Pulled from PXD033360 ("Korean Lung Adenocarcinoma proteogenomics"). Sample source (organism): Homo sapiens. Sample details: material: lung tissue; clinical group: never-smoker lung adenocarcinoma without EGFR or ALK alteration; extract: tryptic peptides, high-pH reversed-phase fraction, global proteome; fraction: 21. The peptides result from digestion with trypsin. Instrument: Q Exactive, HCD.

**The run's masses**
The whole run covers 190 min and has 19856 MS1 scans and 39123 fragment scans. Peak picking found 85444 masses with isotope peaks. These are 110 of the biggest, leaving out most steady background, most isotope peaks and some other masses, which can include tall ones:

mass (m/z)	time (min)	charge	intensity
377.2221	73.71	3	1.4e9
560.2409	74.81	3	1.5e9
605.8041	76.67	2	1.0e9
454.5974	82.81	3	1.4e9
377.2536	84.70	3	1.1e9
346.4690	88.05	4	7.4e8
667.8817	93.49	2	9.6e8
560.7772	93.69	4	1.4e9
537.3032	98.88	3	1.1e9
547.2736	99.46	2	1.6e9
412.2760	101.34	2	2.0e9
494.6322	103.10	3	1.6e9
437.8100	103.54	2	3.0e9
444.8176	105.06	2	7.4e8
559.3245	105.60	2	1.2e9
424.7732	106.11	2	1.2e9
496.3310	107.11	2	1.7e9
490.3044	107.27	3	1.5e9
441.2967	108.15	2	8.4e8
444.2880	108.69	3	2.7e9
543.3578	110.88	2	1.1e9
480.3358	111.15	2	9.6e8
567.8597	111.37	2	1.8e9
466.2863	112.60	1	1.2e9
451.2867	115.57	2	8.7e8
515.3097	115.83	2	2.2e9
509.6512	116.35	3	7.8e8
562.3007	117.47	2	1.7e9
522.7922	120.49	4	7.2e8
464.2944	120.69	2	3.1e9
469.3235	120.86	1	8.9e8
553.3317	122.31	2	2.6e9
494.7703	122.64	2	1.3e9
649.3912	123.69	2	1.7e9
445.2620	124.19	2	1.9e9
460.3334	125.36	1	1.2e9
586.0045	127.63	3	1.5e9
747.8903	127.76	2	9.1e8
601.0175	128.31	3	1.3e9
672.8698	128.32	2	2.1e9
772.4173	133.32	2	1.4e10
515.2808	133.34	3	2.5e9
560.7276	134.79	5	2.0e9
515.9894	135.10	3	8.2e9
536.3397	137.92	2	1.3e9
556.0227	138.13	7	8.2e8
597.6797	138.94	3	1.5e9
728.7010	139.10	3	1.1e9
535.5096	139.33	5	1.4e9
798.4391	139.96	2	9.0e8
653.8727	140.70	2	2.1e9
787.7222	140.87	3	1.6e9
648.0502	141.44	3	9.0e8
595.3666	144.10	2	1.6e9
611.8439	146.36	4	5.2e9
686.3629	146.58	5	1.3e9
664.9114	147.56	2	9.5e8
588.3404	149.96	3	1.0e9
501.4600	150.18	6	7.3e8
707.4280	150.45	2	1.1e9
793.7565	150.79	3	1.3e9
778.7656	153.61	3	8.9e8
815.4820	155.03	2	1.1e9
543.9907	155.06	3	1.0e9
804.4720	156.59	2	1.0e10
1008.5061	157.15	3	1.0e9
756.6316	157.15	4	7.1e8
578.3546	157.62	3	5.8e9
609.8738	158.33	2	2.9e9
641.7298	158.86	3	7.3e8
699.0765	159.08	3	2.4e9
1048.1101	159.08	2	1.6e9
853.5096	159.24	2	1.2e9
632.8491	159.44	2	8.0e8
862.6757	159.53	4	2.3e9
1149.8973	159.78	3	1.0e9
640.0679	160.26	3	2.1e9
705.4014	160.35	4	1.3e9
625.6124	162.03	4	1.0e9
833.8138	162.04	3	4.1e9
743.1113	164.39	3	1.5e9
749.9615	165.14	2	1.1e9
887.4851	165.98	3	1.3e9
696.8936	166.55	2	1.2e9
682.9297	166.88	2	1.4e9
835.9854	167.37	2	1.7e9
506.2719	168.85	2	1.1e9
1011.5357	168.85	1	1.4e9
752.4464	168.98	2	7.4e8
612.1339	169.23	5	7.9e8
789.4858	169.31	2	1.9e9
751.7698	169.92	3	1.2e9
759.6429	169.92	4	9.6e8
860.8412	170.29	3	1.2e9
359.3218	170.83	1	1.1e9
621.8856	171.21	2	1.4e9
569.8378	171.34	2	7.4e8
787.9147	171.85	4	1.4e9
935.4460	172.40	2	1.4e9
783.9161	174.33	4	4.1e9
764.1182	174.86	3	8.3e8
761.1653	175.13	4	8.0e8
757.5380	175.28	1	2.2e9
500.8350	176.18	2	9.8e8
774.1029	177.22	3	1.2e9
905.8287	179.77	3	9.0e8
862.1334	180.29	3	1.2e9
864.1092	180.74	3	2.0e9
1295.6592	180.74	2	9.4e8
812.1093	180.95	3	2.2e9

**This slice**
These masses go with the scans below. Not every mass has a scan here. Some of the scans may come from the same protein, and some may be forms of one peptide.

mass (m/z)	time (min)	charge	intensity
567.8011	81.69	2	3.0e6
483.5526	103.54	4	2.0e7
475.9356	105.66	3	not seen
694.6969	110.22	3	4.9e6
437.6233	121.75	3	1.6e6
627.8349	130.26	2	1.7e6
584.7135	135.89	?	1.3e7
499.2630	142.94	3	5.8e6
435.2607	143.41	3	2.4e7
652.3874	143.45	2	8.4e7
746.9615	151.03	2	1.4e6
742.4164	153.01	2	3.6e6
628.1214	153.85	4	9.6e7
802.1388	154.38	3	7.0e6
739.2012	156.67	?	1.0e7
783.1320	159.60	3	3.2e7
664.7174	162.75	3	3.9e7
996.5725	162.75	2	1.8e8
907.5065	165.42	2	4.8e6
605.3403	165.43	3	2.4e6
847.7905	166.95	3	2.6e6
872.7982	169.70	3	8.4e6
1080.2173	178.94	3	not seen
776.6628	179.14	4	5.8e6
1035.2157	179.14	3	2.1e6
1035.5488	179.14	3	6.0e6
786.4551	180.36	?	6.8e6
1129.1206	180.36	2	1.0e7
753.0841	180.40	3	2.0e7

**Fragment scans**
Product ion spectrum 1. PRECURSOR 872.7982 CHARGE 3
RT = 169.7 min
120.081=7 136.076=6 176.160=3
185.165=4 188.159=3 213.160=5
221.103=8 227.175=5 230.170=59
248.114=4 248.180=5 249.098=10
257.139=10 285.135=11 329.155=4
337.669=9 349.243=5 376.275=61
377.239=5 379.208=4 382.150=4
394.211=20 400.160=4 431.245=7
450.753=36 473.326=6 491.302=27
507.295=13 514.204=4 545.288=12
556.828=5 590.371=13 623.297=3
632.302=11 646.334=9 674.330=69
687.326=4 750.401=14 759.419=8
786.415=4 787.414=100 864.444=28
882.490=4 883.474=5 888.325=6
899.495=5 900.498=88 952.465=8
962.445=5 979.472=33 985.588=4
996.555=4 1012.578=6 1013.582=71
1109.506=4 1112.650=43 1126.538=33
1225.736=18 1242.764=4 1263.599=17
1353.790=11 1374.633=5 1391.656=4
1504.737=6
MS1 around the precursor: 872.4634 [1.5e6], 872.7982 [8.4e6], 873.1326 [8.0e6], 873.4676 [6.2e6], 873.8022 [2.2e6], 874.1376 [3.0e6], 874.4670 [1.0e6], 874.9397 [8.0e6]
Best hit: (+229.16)-SNNEIILVLQHFDNC(+57.02)VDK(+229.16)
Conf.: 99%
Close rivals: none in contention
Fragment ions:
120.081  imm F
185.165  LV-CO internal
213.160  LV internal
227.175  II internal
230.170  cleaved tag
257.139  HF-CO internal
285.135  HF internal
376.275  y1
379.208  LQH internal
400.160  HFD internal
431.245  b2
491.302  y2
514.204  HFDN internal
545.288  b3
590.371  y3
623.297  y8-H2O 2+
632.302  y8 2+
646.334  a4
674.330  b4
687.326  y9-H2O 2+
750.401  y4
759.419  a5
787.414  b5
864.444  y5
882.490  b6-H2O
883.474  b6-NH3
900.498  b6
962.445  y6-NH3
979.472  y6
985.588  a7
996.555  b7-NH3
1013.582  b7
1109.506  y7-NH3
1112.650  b8
1126.538  y7
1225.736  b9
1263.599  y8
1353.790  b10
1374.633  y9-NH3
1391.656  y9
1504.737  y10

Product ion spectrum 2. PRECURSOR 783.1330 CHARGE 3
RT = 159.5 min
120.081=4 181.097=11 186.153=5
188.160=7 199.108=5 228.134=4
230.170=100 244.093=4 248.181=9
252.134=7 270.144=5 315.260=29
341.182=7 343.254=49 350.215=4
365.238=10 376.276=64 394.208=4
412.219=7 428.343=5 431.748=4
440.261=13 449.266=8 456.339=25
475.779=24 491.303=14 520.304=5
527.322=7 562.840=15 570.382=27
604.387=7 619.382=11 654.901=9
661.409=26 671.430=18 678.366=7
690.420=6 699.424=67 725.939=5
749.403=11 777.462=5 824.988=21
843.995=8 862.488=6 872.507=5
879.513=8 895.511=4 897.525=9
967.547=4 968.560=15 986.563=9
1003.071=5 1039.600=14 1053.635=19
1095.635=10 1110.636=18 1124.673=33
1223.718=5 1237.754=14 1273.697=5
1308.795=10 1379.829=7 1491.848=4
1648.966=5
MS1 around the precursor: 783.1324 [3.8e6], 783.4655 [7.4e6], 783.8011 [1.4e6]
Best hit: (+229.16)-LAGEVARSPLK(+229.16)EFDK(+229.16)
Conf.: 95%
Close rivals: none in contention
Fragment ions:
120.081  imm F
230.170  cleaved tag
315.260  a1
343.254  b1
376.276  y1
491.303  y2
562.840  y5 2+
619.382  y6 2+
671.430  a5
699.424  b5
749.403  y4-H2O
777.462  precursor-NH3 3+
824.988  y10 2+
967.547  y13 2+
986.563  b14 2+
1003.071  y14 2+
1110.636  b9
1124.673  y5
1223.718  b10
1237.754  y6
1648.966  y10

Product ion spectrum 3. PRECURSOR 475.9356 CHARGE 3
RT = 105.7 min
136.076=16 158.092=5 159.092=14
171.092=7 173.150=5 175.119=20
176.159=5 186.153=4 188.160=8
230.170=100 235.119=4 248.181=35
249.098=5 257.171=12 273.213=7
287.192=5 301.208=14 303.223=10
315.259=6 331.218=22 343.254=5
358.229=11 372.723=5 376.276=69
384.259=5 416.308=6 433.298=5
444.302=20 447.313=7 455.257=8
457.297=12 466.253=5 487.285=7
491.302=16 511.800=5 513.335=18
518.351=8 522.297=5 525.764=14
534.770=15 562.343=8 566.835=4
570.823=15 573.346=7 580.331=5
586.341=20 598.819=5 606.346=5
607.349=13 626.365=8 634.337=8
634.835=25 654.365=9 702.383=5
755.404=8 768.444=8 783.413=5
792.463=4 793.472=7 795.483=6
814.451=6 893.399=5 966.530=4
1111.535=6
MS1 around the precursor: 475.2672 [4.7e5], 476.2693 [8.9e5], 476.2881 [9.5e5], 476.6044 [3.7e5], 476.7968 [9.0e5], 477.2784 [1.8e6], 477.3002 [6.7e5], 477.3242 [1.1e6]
Best hit: (+229.16)-AWREYDK(+229.16)
Conf.: 95%
Close rivals: none in contention
Fragment ions:
136.076  imm Y
159.092  imm W
230.170  cleaved tag
273.213  a1
301.208  b1
376.276  y1
487.285  b2
491.302  y2
525.764  b6 2+
626.365  b3-NH3
654.365  y3
755.404  b4-NH3
783.413  y4

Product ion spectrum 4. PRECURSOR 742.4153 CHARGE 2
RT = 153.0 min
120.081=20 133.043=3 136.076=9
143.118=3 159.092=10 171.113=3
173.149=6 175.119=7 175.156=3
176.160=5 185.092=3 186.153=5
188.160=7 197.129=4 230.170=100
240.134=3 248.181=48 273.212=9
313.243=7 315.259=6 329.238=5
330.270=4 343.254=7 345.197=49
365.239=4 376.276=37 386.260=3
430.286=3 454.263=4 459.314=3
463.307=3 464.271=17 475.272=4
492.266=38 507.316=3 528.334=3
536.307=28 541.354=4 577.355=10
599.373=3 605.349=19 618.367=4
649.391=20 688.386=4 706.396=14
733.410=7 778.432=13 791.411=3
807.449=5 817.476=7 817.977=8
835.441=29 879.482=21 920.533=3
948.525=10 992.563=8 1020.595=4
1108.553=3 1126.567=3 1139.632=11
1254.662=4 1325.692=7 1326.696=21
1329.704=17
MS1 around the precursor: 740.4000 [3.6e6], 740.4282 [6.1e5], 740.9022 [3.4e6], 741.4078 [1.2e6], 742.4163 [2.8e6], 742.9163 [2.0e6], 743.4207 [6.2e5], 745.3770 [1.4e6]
Best hit: (+229.16)-DFITEIC(+57.02)K(+229.16)
Conf.: 99%
Close rivals: none in contention
Fragment ions:
120.081  imm F
133.043  imm C(cam)
230.170  cleaved tag
345.197  b1
376.276  y1
464.271  a2
492.266  b2
536.307  y2
577.355  a3
605.349  b3
649.391  y3
688.386  b4-H2O
706.396  b4
733.410  precursor-H2O 2+
778.432  y4
807.449  a5
835.441  b5
879.482  y5
920.533  a6
948.525  b6
992.563  y6
1108.553  b7
1139.632  y7

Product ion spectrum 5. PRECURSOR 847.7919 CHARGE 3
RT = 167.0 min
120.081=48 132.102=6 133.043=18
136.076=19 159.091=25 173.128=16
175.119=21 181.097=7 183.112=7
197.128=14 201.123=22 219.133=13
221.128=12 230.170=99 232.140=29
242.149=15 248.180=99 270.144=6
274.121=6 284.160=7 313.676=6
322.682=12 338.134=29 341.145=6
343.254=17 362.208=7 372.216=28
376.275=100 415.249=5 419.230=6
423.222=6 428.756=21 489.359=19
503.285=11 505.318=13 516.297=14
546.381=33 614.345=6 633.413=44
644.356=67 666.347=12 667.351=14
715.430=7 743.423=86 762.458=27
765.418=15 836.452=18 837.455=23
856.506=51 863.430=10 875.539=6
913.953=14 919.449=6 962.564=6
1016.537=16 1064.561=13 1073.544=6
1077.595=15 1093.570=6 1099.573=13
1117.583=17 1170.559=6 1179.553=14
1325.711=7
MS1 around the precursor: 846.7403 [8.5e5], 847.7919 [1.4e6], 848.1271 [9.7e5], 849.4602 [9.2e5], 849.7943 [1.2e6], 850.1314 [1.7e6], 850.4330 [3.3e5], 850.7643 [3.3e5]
Best hit: (+229.16)-GQTQVLC(+57.02)TVTFDSLESGIK(+229.16)
Conf.: 99%
Close rivals: none in contention
Fragment ions:
120.081  imm F
133.043  imm C(cam)
173.128  TV-CO internal
183.112  TV-H2O internal
201.123  TV internal
230.170  cleaved tag
274.121  LC(+57.02) internal
376.275  y1
415.249  b2
489.359  y2
516.297  b3
546.381  y3
633.413  y4
644.356  b4
715.430  a5
743.423  b5
762.458  y5
856.506  b6
875.539  y6
962.564  y7
1016.537  b7
1077.595  y8
1099.573  b8-H2O
1117.583  b8
1325.711  y10

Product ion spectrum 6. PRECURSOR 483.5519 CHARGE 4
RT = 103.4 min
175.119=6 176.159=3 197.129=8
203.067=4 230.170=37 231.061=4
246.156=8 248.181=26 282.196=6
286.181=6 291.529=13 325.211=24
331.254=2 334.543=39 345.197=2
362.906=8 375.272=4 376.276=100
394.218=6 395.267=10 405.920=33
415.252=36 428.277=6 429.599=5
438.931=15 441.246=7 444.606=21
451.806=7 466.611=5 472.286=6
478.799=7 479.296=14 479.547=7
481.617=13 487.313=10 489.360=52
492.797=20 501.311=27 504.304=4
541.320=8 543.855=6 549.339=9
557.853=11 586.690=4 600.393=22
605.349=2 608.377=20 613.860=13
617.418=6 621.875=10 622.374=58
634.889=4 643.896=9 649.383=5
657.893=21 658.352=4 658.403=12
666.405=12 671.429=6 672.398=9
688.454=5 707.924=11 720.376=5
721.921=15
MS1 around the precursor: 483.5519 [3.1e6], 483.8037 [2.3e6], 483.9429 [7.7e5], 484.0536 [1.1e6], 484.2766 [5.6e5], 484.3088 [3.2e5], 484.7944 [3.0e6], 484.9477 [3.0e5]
Best hit: (+229.16)-RK(+229.16)EEIEAQIK(+229.16)
Conf.: 99%
Close rivals: none in contention
Fragment ions:
230.170  cleaved tag
291.529  b3 3+
334.543  b4 3+
376.276  y1
415.252  b6 3+
428.277  b3-NH3 2+
438.931  b7 3+
479.296  precursor-NH3 4+
479.547  precursor-NH3 4+ 13C
481.617  b8 3+
489.360  y2
492.797  b4-NH3 2+
501.311  b4 2+
549.339  b5-NH3 2+
557.853  b5 2+
600.393  y3-NH3
613.860  b6-NH3 2+
617.418  y3
622.374  b6 2+
649.383  b7-NH3 2+
657.893  b7 2+
671.429  y4-NH3
688.454  y4
721.921  b8 2+

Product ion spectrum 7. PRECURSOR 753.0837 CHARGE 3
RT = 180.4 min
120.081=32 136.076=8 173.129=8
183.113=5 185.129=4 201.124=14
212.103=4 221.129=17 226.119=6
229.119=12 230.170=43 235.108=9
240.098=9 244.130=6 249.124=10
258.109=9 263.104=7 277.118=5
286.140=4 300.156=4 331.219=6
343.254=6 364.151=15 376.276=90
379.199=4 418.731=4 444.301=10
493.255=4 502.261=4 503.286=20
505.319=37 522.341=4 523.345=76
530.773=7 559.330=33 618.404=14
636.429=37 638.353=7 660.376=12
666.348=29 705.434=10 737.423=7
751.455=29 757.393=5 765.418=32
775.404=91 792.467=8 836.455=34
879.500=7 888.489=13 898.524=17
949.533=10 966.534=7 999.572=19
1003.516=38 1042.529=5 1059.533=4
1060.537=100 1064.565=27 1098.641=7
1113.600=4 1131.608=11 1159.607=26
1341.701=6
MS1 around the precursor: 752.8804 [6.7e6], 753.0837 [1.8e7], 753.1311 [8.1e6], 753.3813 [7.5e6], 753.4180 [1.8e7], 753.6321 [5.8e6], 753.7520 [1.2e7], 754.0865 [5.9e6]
Best hit: (+229.16)-TLDTDLDGVVTFDLFK(+229.16)
Conf.: 99%
Close rivals: none in contention
Fragment ions:
120.081  imm F
173.129  VT-CO internal
183.113  VT-H2O internal
201.124  VT internal
221.129  TF-CO internal
229.119  LD internal
230.170  cleaved tag
235.108  FD-CO internal
249.124  TF internal
263.104  FD internal
286.140  LDG internal
331.219  b1
364.151  TFD internal
376.276  y1
444.301  b2
523.345  y2
559.330  b3
636.429  y3
660.376  b4
751.455  y4
757.393  b5-H2O
775.404  b5
888.489  b6
898.524  y5
999.572  y6
1003.516  b7
1042.529  b8-H2O
1060.537  b8
1098.641  y7
1131.608  a9
1159.607  b9
1341.701  b11-H2O

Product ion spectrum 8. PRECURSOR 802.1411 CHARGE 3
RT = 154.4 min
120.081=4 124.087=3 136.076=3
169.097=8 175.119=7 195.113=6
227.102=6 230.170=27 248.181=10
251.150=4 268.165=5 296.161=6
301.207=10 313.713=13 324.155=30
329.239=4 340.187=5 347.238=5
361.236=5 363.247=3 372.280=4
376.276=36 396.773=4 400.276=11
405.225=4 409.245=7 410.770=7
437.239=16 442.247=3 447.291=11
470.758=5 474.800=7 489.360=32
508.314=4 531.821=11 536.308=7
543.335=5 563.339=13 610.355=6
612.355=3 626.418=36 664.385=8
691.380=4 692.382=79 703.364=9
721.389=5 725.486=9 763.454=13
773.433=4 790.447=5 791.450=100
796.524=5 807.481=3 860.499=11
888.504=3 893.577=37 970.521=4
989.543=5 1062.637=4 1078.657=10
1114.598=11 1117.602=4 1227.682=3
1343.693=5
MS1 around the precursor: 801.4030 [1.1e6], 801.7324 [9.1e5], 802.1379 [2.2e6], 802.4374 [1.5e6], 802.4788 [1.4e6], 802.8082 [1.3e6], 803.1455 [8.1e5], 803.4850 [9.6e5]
Best hit: (+229.16)-AVYEVPPELVGQPAVHLK(+229.16)
Conf.: 99%
Close rivals: none in contention
Fragment ions:
136.076  imm Y
169.097  PA internal
195.113  PP internal
227.102  PE internal
230.170  cleaved tag
251.150  HL internal
268.165  PAV internal
301.207  b1
313.713  y3 2+
324.155  PPE internal
340.187  PEL internal
363.247  y4 2+
372.280  a2
376.276  y1
400.276  b2
405.225  PAVH internal
437.239  PPEL internal
447.291  y6 2+
489.360  y2
536.308  PPELV internal
563.339  b3
626.418  y3
664.385  a4
692.382  b4
725.486  y4
763.454  a5
773.433  b5-H2O
791.450  b5
796.524  y5
807.481  y13 2+
888.504  b6
893.577  y6
1078.657  y8
1114.598  b8
1227.682  b9

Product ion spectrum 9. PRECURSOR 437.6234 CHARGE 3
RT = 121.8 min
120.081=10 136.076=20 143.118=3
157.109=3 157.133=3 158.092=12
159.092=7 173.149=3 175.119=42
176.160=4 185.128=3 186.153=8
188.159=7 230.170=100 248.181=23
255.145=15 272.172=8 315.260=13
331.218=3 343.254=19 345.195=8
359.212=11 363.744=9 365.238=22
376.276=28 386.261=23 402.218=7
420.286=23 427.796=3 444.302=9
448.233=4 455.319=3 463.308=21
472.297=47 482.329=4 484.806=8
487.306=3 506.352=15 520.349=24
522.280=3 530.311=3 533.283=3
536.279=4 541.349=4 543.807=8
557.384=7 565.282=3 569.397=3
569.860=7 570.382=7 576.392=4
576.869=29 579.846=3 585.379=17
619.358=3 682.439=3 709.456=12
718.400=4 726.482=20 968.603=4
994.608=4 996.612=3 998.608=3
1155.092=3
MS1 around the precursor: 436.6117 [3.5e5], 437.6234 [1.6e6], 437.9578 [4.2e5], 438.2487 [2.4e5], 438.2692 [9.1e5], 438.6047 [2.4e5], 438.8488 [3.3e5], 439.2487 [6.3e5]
Best hit: (+229.16)-LEIPK(+229.16)PR
Conf.: 99%
Close rivals: none in contention
Fragment ions:
157.109  y1-H2O
158.092  y1-NH3
175.119  y1
230.170  cleaved tag
255.145  y2-NH3
272.172  y2
315.260  a1
343.254  b1
363.744  y4 2+
420.286  y5 2+
444.302  a2
472.297  b2
484.806  y6 2+
520.349  b5 2+
557.384  a3
585.379  b3
682.439  b4
709.456  y4-NH3
726.482  y4
968.603  y6

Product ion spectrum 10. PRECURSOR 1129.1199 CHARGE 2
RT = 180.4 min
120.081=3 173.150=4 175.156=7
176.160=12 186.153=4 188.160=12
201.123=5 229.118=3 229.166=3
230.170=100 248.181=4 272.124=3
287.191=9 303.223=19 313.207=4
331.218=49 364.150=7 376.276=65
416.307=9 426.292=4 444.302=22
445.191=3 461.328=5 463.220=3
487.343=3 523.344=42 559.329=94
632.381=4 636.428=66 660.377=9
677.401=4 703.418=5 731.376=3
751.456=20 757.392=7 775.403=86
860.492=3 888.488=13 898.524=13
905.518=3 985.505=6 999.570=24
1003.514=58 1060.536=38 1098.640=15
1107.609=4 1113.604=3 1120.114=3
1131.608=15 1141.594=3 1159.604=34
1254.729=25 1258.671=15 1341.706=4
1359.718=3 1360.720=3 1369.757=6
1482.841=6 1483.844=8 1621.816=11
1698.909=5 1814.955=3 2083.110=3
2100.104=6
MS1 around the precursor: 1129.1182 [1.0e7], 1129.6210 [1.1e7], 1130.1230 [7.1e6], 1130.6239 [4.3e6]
Same neutral mass as scan 7, at another charge and at about the same time. The peaks in common include scan 7's b9, y1, y2, y3, y4, y5, y6 and y7.
Best hit: (+229.16)-TLDTDLDGVVTFDLFK(+229.16)
Conf.: 99%
Close rivals: none in contention
Fragment ions:
120.081  imm F
201.123  VT internal
229.118  LD internal
230.170  cleaved tag
272.124  DGV internal
303.223  a1
331.218  b1
364.150  TFD internal
376.276  y1
416.307  a2
426.292  b2-H2O
444.302  b2
445.191  LDTD internal
463.220  VTFD internal
523.344  y2
559.329  b3
632.381  a4
636.428  y3
660.377  b4
751.456  y4
757.392  b5-H2O
775.403  b5
860.492  a6
888.488  b6
898.524  y5
985.505  b7-H2O
999.570  y6
1003.514  b7
1060.536  b8
1098.640  y7
1120.114  precursor-H2O 2+
1131.608  a9
1141.594  b9-H2O
1159.604  b9
1254.729  y9
1258.671  b10
1341.706  b11-H2O
1359.718  b11
1360.720  b11 13C
1369.757  y10
1482.841  y11
1483.844  y11 13C
1621.816  b13
1698.909  y13

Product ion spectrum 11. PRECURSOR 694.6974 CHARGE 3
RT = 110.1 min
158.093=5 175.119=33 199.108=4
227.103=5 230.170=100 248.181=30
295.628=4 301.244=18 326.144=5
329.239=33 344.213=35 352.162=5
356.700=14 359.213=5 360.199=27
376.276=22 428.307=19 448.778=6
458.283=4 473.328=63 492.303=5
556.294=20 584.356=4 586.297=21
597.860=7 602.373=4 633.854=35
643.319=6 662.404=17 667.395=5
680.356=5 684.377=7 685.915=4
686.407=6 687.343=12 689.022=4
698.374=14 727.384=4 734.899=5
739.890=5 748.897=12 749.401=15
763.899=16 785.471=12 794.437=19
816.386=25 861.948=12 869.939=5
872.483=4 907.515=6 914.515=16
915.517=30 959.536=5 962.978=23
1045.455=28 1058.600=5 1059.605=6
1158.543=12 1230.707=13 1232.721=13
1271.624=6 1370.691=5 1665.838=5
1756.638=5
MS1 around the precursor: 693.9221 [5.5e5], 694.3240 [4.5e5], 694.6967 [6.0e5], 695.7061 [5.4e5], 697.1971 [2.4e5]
Best hit: (+229.16)-NPDRVLIGGDETPEGQR
Conf.: 99%
Close rivals: none in contention
Fragment ions:
158.093  y1-NH3
175.119  y1
230.170  cleaved tag
344.213  b1
356.700  b4 2+
360.199  y3
556.294  b3
586.297  y5
633.854  b10 2+
687.343  y6
689.022  precursor-NH3 3+
698.374  b11 2+
739.890  b12-H2O 2+
748.897  b12 2+
749.401  b12 2+ 13C
763.899  y14 2+
794.437  b5-NH3
816.386  y7
861.948  b14 2+
869.939  y16 2+
907.515  b6-NH3
1045.455  y10
1158.543  y11
1271.624  y12
1370.691  y13

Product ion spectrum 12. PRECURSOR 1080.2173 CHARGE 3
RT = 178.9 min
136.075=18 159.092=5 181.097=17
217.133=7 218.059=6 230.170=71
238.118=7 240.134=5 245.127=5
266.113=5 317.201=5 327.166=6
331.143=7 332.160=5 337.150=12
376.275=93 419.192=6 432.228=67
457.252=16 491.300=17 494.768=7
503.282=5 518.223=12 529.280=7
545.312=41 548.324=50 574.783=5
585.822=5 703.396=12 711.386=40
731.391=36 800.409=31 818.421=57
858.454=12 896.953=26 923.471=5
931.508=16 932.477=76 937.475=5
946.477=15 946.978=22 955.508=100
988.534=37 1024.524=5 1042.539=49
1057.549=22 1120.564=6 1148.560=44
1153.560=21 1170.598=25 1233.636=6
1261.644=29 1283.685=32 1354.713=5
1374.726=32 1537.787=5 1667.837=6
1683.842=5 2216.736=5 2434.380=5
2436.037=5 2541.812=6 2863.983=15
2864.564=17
Best hit: (+229.16)-SDIWSLGC(+57.02)LLYEM(+15.99)AALQSPFYGDK(+229.16)
Conf.: 90%
Close rivals: none in contention
Fragment ions:
136.075  imm Y
159.092  imm W
217.133  PF-CO internal
218.059  GC(+57.02) internal
230.170  cleaved tag
245.127  PF internal
317.201  b1
331.143  LGC(+57.02) internal
332.160  SPF internal
376.275  y1
432.228  b2
491.300  y2
545.312  b3
548.324  y3
703.396  a4
711.386  y4
731.391  b4
800.409  b5-H2O
818.421  b5
858.454  y5
931.508  b6
955.508  y6
988.534  b7
1024.524  y7-H2O
1042.539  y7
1120.564  a8
1148.560  b8
1153.560  y8-NH3
1170.598  y8
1261.644  b9
1283.685  y9
1354.713  y10
1374.726  b10
1537.787  b11

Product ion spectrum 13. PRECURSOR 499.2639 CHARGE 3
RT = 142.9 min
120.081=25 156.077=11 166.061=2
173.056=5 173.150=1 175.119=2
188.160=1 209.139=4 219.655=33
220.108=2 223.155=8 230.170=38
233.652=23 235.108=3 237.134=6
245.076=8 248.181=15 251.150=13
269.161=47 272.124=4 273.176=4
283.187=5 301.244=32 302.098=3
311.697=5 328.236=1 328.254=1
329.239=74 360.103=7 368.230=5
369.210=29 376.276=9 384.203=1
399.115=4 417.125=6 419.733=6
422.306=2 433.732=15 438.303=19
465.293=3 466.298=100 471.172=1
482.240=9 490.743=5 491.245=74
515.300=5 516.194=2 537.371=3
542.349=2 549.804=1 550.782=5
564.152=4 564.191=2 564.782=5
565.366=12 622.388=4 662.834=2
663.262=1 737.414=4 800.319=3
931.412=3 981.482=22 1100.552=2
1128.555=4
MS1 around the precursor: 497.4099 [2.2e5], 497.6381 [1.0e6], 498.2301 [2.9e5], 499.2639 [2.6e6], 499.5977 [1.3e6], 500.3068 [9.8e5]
Best hit: (+229.16)-VHVGDEDFVHL
Conf.: 99%
Close rivals: none in contention
Fragment ions:
120.081  imm F
173.056  GD internal
209.139  HV-CO internal
230.170  cleaved tag
233.652  b2 2+
237.134  HV internal
245.076  DE internal
251.150  y2-H2O
269.161  y2
272.124  VGD internal
283.187  b3 2+
301.244  a1
302.098  GDE internal
311.697  b4 2+
329.239  b1
360.103  DED internal
368.230  y3
369.210  b5 2+
384.203  FVH internal
417.125  GDED internal
433.732  b6 2+
438.303  a2
466.298  b2
482.240  b7-H2O 2+
491.245  b7 2+
515.300  y4
537.371  a3
564.782  b8 2+
565.366  b3
622.388  b4
737.414  b5
931.412  y8
981.482  b7
1100.552  a8
1128.555  b8

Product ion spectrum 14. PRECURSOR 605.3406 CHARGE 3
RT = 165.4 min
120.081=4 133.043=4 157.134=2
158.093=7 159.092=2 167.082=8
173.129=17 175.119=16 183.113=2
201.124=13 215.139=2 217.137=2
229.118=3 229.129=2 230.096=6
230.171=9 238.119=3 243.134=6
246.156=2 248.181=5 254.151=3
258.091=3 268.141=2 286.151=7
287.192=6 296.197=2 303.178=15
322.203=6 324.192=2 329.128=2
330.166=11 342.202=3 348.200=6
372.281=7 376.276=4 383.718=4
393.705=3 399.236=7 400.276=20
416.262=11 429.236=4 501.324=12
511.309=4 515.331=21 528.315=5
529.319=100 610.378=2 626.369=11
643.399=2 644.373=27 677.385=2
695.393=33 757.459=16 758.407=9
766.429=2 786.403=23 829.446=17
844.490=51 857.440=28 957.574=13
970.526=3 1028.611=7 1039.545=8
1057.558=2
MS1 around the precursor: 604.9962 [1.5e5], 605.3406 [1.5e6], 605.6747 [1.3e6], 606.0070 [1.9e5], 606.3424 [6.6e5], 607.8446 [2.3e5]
Best hit: (+229.16)-GLEPC(+57.02)AISIEVLGAR
Conf.: 99%
Close rivals: none in contention
Fragment ions:
133.043  imm C(cam)
158.093  y1-NH3
173.129  IS-CO internal
175.119  y1
183.113  IS-H2O internal
201.124  IS internal
215.139  LE-CO internal
229.118  EV internal
229.129  y2-NH3
230.096  PC(+57.02)-CO internal
230.171  cleaved tag
243.134  LE internal
246.156  y2
258.091  PC(+57.02) internal
286.151  y3-NH3
287.192  b1
303.178  y3
324.192  IEV-H2O internal
329.128  PC(+57.02)A internal
330.166  SIE internal
342.202  IEV internal
372.281  a2
399.236  y4-NH3
400.276  b2
416.262  y4
429.236  y12 3+
501.324  a3
511.309  b3-H2O
515.331  y5
529.319  b3
626.369  b4
644.373  y6
757.459  y7
758.407  a5
786.403  b5
829.446  a6
844.490  y8
857.440  b6
957.574  y9
970.526  b7
1028.611  y10
1039.545  b8-H2O
1057.558  b8

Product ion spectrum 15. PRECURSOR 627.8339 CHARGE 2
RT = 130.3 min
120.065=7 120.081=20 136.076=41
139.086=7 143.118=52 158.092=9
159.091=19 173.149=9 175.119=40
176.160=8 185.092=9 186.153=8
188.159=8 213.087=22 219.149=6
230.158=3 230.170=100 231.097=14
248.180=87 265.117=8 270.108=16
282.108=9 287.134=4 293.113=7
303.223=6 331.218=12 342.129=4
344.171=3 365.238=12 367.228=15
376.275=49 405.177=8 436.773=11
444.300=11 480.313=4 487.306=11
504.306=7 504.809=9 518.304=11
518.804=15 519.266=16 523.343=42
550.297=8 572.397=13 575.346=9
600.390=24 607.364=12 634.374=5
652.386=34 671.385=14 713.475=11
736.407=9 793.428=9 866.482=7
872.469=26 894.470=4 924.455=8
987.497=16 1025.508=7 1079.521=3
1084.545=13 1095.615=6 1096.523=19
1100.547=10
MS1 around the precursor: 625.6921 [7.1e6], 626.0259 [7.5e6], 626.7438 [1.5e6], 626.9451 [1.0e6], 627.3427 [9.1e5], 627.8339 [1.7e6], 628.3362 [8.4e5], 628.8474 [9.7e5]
Best hit: (+229.16)-TLYEGTWR
Conf.: 99%
Close rivals: none in contention
Fragment ions:
136.076  imm Y
158.092  y1-NH3
159.091  imm W
175.119  y1
230.170  cleaved tag
303.223  a1
331.218  b1
344.171  y2-NH3
444.300  b2
519.266  y4
607.364  b3
736.407  b4
793.428  b5
866.482  a6
894.470  b6
924.455  y7

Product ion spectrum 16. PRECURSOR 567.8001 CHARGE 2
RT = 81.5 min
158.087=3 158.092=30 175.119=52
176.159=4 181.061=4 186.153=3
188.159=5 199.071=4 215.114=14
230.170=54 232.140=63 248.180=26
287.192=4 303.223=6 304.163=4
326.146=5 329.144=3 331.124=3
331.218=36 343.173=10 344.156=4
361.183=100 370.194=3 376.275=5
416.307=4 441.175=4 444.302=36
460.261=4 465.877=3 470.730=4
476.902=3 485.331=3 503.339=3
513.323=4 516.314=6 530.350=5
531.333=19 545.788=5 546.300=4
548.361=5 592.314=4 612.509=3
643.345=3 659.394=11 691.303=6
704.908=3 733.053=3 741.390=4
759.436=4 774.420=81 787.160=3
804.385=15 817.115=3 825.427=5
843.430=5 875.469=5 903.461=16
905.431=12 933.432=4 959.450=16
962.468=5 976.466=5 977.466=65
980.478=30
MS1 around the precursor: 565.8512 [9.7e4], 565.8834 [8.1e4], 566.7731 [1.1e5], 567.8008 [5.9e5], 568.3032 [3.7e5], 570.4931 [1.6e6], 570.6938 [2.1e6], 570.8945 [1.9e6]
Best hit: (+229.16)-TLSQDEGR
Conf.: 99%
Close rivals: none in contention
Fragment ions:
158.092  y1-NH3
175.119  y1
215.114  y2-NH3
230.170  cleaved tag
232.140  y2
303.223  a1
331.124  SQD internal
331.218  b1
343.173  y3-H2O
344.156  y3-NH3
361.183  y3
416.307  a2
444.302  b2
503.339  a3
513.323  b3-H2O
531.333  b3
659.394  b4
691.303  y6
774.420  b5
804.385  y7
875.469  a6
903.461  b6

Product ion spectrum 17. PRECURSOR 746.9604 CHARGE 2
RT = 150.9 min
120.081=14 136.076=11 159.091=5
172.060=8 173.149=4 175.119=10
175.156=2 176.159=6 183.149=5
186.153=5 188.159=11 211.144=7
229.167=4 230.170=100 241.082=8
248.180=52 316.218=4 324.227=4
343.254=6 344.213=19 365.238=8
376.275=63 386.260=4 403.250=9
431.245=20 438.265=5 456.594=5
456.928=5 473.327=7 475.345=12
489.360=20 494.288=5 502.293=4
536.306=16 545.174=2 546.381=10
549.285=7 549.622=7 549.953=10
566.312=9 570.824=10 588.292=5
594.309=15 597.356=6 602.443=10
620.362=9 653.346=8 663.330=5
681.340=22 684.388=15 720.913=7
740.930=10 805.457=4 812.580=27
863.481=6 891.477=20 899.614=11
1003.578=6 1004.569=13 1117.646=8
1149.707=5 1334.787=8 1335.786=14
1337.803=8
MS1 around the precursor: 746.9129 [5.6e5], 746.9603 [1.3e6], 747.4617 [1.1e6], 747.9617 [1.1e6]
Best hit: (+229.16)-NSYSPLLLK(+229.16)
Conf.: 99%
Close rivals: none in contention
Fragment ions:
136.076  imm Y
230.170  cleaved tag
316.218  a1
324.227  PLL internal
344.213  b1
376.275  y1
403.250  a2
431.245  b2
489.360  y2
566.312  a3
594.309  b3
602.443  y3
653.346  a4
663.330  b4-H2O
681.340  b4
812.580  y5
863.481  a6
891.477  b6
899.614  y6
1004.569  b7
1117.646  b8
1149.707  y8

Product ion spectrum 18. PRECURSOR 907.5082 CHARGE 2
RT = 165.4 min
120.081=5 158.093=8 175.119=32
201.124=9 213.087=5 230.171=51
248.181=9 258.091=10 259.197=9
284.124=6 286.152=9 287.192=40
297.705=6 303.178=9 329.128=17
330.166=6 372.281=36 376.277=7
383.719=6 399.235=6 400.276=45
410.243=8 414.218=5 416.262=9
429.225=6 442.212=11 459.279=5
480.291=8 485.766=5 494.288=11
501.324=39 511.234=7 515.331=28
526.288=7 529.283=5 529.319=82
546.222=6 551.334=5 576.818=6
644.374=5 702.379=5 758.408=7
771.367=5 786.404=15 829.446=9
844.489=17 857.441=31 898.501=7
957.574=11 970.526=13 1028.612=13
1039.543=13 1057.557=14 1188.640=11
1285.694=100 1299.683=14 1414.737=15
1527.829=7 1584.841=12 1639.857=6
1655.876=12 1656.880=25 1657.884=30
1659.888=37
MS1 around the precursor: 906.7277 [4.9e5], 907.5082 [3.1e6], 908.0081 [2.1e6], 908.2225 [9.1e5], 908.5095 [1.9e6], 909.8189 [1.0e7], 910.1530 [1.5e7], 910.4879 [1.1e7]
The same neutral mass as scan 14, in a different charge state and at about the same time. The peaks in common include that scan's y1, y3, y4, y5, y6, y8, y9 and y10.
Best hit: (+229.16)-GLEPC(+57.02)AISIEVLGAR
Conf.: 99%
Close rivals: none in contention
Fragment ions:
158.093  y1-NH3
175.119  y1
201.124  IS internal
230.171  cleaved tag
258.091  PC(+57.02) internal
259.197  a1
286.152  y3-NH3
287.192  b1
303.178  y3
329.128  PC(+57.02)A internal
330.166  SIE internal
372.281  a2
399.235  y4-NH3
400.276  b2
416.262  y4
442.212  PC(+57.02)AI internal
501.324  a3
515.331  y5
529.319  b3
644.374  y6
758.408  a5
786.404  b5
829.446  a6
844.489  y8
857.441  b6
898.501  precursor-H2O 2+
957.574  y9
970.526  b7
1028.612  y10
1039.543  b8-H2O
1057.557  b8
1188.640  y11
1285.694  y12
1299.683  b10
1414.737  y13
1527.829  y14

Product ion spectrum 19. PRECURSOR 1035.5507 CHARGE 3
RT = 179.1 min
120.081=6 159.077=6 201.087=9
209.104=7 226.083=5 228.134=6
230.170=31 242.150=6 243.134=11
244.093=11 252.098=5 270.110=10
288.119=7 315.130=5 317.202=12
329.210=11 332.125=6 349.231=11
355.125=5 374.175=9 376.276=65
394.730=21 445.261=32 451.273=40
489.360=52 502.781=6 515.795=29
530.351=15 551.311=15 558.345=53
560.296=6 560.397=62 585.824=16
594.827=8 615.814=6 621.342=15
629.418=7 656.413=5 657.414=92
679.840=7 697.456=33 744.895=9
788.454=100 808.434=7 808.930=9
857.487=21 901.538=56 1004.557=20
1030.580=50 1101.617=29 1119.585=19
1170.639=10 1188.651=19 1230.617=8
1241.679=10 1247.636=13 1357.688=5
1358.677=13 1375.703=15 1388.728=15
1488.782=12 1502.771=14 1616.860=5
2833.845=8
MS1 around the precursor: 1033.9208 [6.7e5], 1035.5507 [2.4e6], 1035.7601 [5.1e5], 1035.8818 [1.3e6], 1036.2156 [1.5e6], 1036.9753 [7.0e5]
Best hit: (+229.16)-SQIVMLEASAENILQQDFC(+57.02)HAIK(+229.16) via the M+1 peak
Conf.: 99%
Close rivals: none in contention
Fragment ions:
120.081  imm F
159.077  AS internal
201.087  EA internal
209.104  HA internal
226.083  EN-H2O internal
228.134  NI internal
230.170  cleaved tag
242.150  QI internal
243.134  LE internal
244.093  EN internal
270.110  EAS-H2O internal
288.119  EAS internal
315.130  AEN internal
317.202  b1
349.231  y4 2+
374.175  MLE internal
376.276  y1
445.261  b2
489.360  y2
502.781  y6 2+
530.351  a3
558.345  b3
560.296  y7 2+
560.397  y3
615.814  y8-NH3 2+
629.418  a4
657.414  b4
679.840  y9-NH3 2+
697.456  y4
744.895  y10 2+
788.454  b5
857.487  y5
901.538  b6
1004.557  y6
1030.580  b7
1101.617  b8
1119.585  y7
1170.639  b9-H2O
1188.651  b9
1230.617  y8-NH3
1241.679  b10-H2O
1247.636  y8
1357.688  y9-H2O
1358.677  y9-NH3
1375.703  y9
1388.728  b11
1488.782  y10
1502.771  b12

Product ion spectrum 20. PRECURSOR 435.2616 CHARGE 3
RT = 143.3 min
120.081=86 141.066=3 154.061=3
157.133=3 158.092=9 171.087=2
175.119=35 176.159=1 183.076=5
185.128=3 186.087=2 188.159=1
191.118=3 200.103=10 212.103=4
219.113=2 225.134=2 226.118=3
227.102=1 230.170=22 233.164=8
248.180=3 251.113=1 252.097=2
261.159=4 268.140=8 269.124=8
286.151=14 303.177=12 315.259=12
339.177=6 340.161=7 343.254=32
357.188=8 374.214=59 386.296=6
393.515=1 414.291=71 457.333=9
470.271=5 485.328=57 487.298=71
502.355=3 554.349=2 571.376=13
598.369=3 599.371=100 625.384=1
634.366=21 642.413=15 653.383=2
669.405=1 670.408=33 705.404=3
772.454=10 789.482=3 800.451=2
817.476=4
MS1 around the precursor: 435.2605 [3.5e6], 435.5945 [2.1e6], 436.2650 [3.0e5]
Best hit: (+229.16)-LAANAFLAQR
Conf.: 99%
Close rivals: none in contention
Fragment ions:
120.081  imm F
157.133  LA-CO internal
158.092  y1-NH3
175.119  y1
185.128  LA internal
186.087  AN internal
191.118  AF-CO internal
200.103  AQ internal
219.113  AF internal
230.170  cleaved tag
233.164  FL-CO internal
261.159  FL internal
286.151  y2-NH3
303.177  y2
315.259  a1
343.254  b1
357.188  y3-NH3
374.214  y3
386.296  a2
414.291  b2
457.333  a3
470.271  y4-NH3
485.328  b3
487.298  y4
571.376  a4
599.371  b4
634.366  y5
642.413  a5
653.383  b5-NH3
670.408  b5
705.404  y6
789.482  a6
800.451  b6-NH3
817.476  b6

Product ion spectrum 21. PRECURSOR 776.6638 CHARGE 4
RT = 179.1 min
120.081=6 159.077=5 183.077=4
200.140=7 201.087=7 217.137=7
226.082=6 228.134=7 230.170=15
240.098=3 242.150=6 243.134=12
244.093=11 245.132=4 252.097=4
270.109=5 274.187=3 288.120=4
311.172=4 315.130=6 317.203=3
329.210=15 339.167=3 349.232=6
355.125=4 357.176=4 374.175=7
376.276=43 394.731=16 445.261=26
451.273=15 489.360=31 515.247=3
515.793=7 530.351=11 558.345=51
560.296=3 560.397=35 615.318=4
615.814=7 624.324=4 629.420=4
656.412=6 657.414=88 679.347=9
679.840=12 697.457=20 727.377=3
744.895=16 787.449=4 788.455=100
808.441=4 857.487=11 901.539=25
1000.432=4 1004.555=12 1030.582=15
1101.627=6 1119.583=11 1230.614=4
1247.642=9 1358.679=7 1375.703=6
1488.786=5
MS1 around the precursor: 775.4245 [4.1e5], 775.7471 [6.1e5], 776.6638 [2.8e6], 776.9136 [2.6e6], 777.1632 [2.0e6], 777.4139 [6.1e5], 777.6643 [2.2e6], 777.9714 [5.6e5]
Best hit: (+229.16)-SQIVMLEASAENILQQDFC(+57.02)HAIK(+229.16)
Conf.: 99%
Close rivals: none in contention
Fragment ions:
120.081  imm F
159.077  AS internal
183.077  EA-H2O internal
200.140  NI-CO internal
201.087  EA internal
217.137  ML-CO internal
226.082  EN-H2O internal
228.134  NI internal
230.170  cleaved tag
242.150  QI internal
243.134  LE internal
244.093  EN internal
245.132  ML internal
270.109  EAS-H2O internal
288.120  EAS internal
315.130  AEN internal
317.203  b1
339.167  ENI-H2O internal
349.232  y4 2+
357.176  ENI internal
374.175  MLE internal
376.276  y1
445.261  b2
489.360  y2
530.351  a3
558.345  b3
560.296  y7 2+
560.397  y3
615.318  y8-H2O 2+
615.814  y8-NH3 2+
624.324  y8 2+
629.420  a4
657.414  b4
679.347  y9-H2O 2+
679.840  y9-NH3 2+
697.457  y4
744.895  y10 2+
788.455  b5
857.487  y5
901.539  b6
1004.555  y6
1030.582  b7
1101.627  b8
1119.583  y7
1230.614  y8-NH3
1247.642  y8
1358.679  y9-NH3
1375.703  y9
1488.786  y10

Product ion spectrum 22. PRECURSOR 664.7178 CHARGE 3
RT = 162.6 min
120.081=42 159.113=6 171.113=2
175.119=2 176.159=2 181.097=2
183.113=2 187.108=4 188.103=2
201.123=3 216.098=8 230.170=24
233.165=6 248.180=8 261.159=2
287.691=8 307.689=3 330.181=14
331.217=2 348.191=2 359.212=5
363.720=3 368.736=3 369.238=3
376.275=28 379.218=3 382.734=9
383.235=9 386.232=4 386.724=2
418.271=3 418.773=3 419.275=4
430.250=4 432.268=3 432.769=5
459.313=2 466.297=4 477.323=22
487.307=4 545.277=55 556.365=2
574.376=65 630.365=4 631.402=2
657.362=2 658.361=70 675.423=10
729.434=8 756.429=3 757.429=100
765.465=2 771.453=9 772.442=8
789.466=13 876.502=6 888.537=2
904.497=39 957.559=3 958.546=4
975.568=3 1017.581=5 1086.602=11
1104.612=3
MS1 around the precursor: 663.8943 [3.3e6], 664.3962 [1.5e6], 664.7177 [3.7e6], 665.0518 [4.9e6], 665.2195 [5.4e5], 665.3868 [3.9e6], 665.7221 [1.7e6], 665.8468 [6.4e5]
Best hit: (+229.16)-EADLVFISVNTPTK(+229.16)
Conf.: 99%
Close rivals: none in contention
Fragment ions:
120.081  imm F
159.113  SV-CO internal
183.113  IS-H2O internal
187.108  SV internal
188.103  NT-CO internal
201.123  IS internal
216.098  NT internal
230.170  cleaved tag
233.165  FI-CO internal
261.159  FI internal
287.691  y3 2+
330.181  FIS-H2O internal
331.217  a1
348.191  FIS internal
359.212  b1
376.275  y1
386.232  y5-H2O 2+
386.724  y5-NH3 2+
430.250  b2
459.313  y2-H2O
477.323  y2
545.277  b3
556.365  y3-H2O
574.376  y3
630.365  a4
658.361  b4
675.423  y4
729.434  a5
757.429  b5
771.453  y5-H2O
772.442  y5-NH3
789.466  y5
876.502  a6
888.537  y6
904.497  b6
957.559  y7-H2O
958.546  y7-NH3
975.568  y7
1017.581  b7
1086.602  b8-H2O
1104.612  b8

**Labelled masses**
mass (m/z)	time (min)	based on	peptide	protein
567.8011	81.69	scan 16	(+229.16)-TLSQDEGR	PLEKHA5
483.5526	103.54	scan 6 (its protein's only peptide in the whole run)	(+229.16)-RK(+229.16)EEIEAQIK(+229.16)	PSMD9 (rests on one peptide)
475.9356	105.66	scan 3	(+229.16)-AWREYDK(+229.16)	PLEKHA5
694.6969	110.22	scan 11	(+229.16)-NPDRVLIGGDETPEGQR	UGDH
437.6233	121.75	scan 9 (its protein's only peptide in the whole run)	(+229.16)-LEIPK(+229.16)PR	ZFAND1 (rests on one peptide)
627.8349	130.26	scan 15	(+229.16)-TLYEGTWR	CAPN1
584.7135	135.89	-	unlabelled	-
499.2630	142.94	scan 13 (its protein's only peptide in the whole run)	(+229.16)-VHVGDEDFVHL	CSTB (rests on one peptide)
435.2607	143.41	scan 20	(+229.16)-LAANAFLAQR	UGDH
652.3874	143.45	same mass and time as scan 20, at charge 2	(+229.16)-LAANAFLAQR	UGDH
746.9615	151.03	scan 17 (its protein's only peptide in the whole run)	(+229.16)-NSYSPLLLK(+229.16)	NPC1 (rests on one peptide)
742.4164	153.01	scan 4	(+229.16)-DFITEIC(+57.02)K(+229.16)	PNPT1
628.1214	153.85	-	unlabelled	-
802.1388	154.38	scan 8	(+229.16)-AVYEVPPELVGQPAVHLK(+229.16)	CAPN1
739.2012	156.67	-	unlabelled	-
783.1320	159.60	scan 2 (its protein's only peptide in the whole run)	(+229.16)-LAGEVARSPLK(+229.16)EFDK(+229.16)	MLC1 (rests on one peptide)
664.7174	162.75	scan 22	(+229.16)-EADLVFISVNTPTK(+229.16)	UGDH
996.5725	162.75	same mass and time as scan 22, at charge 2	(+229.16)-EADLVFISVNTPTK(+229.16)	UGDH
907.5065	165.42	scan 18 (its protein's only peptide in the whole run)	(+229.16)-GLEPC(+57.02)AISIEVLGAR	PLCG1 (rests on one peptide)
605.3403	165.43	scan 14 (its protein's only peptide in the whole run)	(+229.16)-GLEPC(+57.02)AISIEVLGAR	PLCG1 (rests on one peptide)
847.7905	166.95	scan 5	(+229.16)-GQTQVLC(+57.02)TVTFDSLESGIK(+229.16)	PNPT1
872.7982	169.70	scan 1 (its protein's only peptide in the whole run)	(+229.16)-SNNEIILVLQHFDNC(+57.02)VDK(+229.16)	SPATS2 (rests on one peptide)
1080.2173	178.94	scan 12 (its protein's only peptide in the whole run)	(+229.16)-SDIWSLGC(+57.02)LLYEM(+15.99)AALQSPFYGDK(+229.16)	NEK6 (or a close relative) (rests on one peptide)
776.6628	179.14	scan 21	(+229.16)-SQIVMLEASAENILQQDFC(+57.02)HAIK(+229.16)	PNPT1
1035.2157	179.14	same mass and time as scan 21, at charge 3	(+229.16)-SQIVMLEASAENILQQDFC(+57.02)HAIK(+229.16)	PNPT1
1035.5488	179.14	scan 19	(+229.16)-SQIVMLEASAENILQQDFC(+57.02)HAIK(+229.16) via the M+1 peak	PNPT1
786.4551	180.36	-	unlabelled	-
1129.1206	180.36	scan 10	(+229.16)-TLDTDLDGVVTFDLFK(+229.16)	CAPN1
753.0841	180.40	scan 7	(+229.16)-TLDTDLDGVVTFDLFK(+229.16)	CAPN1

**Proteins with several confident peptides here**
- Scans 3 and 16: 2 peptides of Pleckstrin homology domain-containing family A member 5 (PLEKHA5, Q9HAU0). These scans cover residues 615-622 and 718-724 of its 1116 residues.
- Scans 4, 5, 19 and 21: 3 peptides of Polyribonucleotide nucleotidyltransferase 1, mitochondrial (PNPT1, Q8TCS8). These scans cover residues 224-246, 389-407 and 662-669 of its 783 residues.
- Scans 7, 8, 10 and 15: 3 peptides of Calpain-1 catalytic subunit (CAPN1, P07384). These scans cover residues 369-376, 444-461 and 691-706 of its 714 residues.
- Scans 11, 20 and 22: 3 peptides of UDP-glucose 6-dehydrogenase (UGDH, O60701). These scans cover residues 81-94, 174-190 and 221-230 of its 494 residues.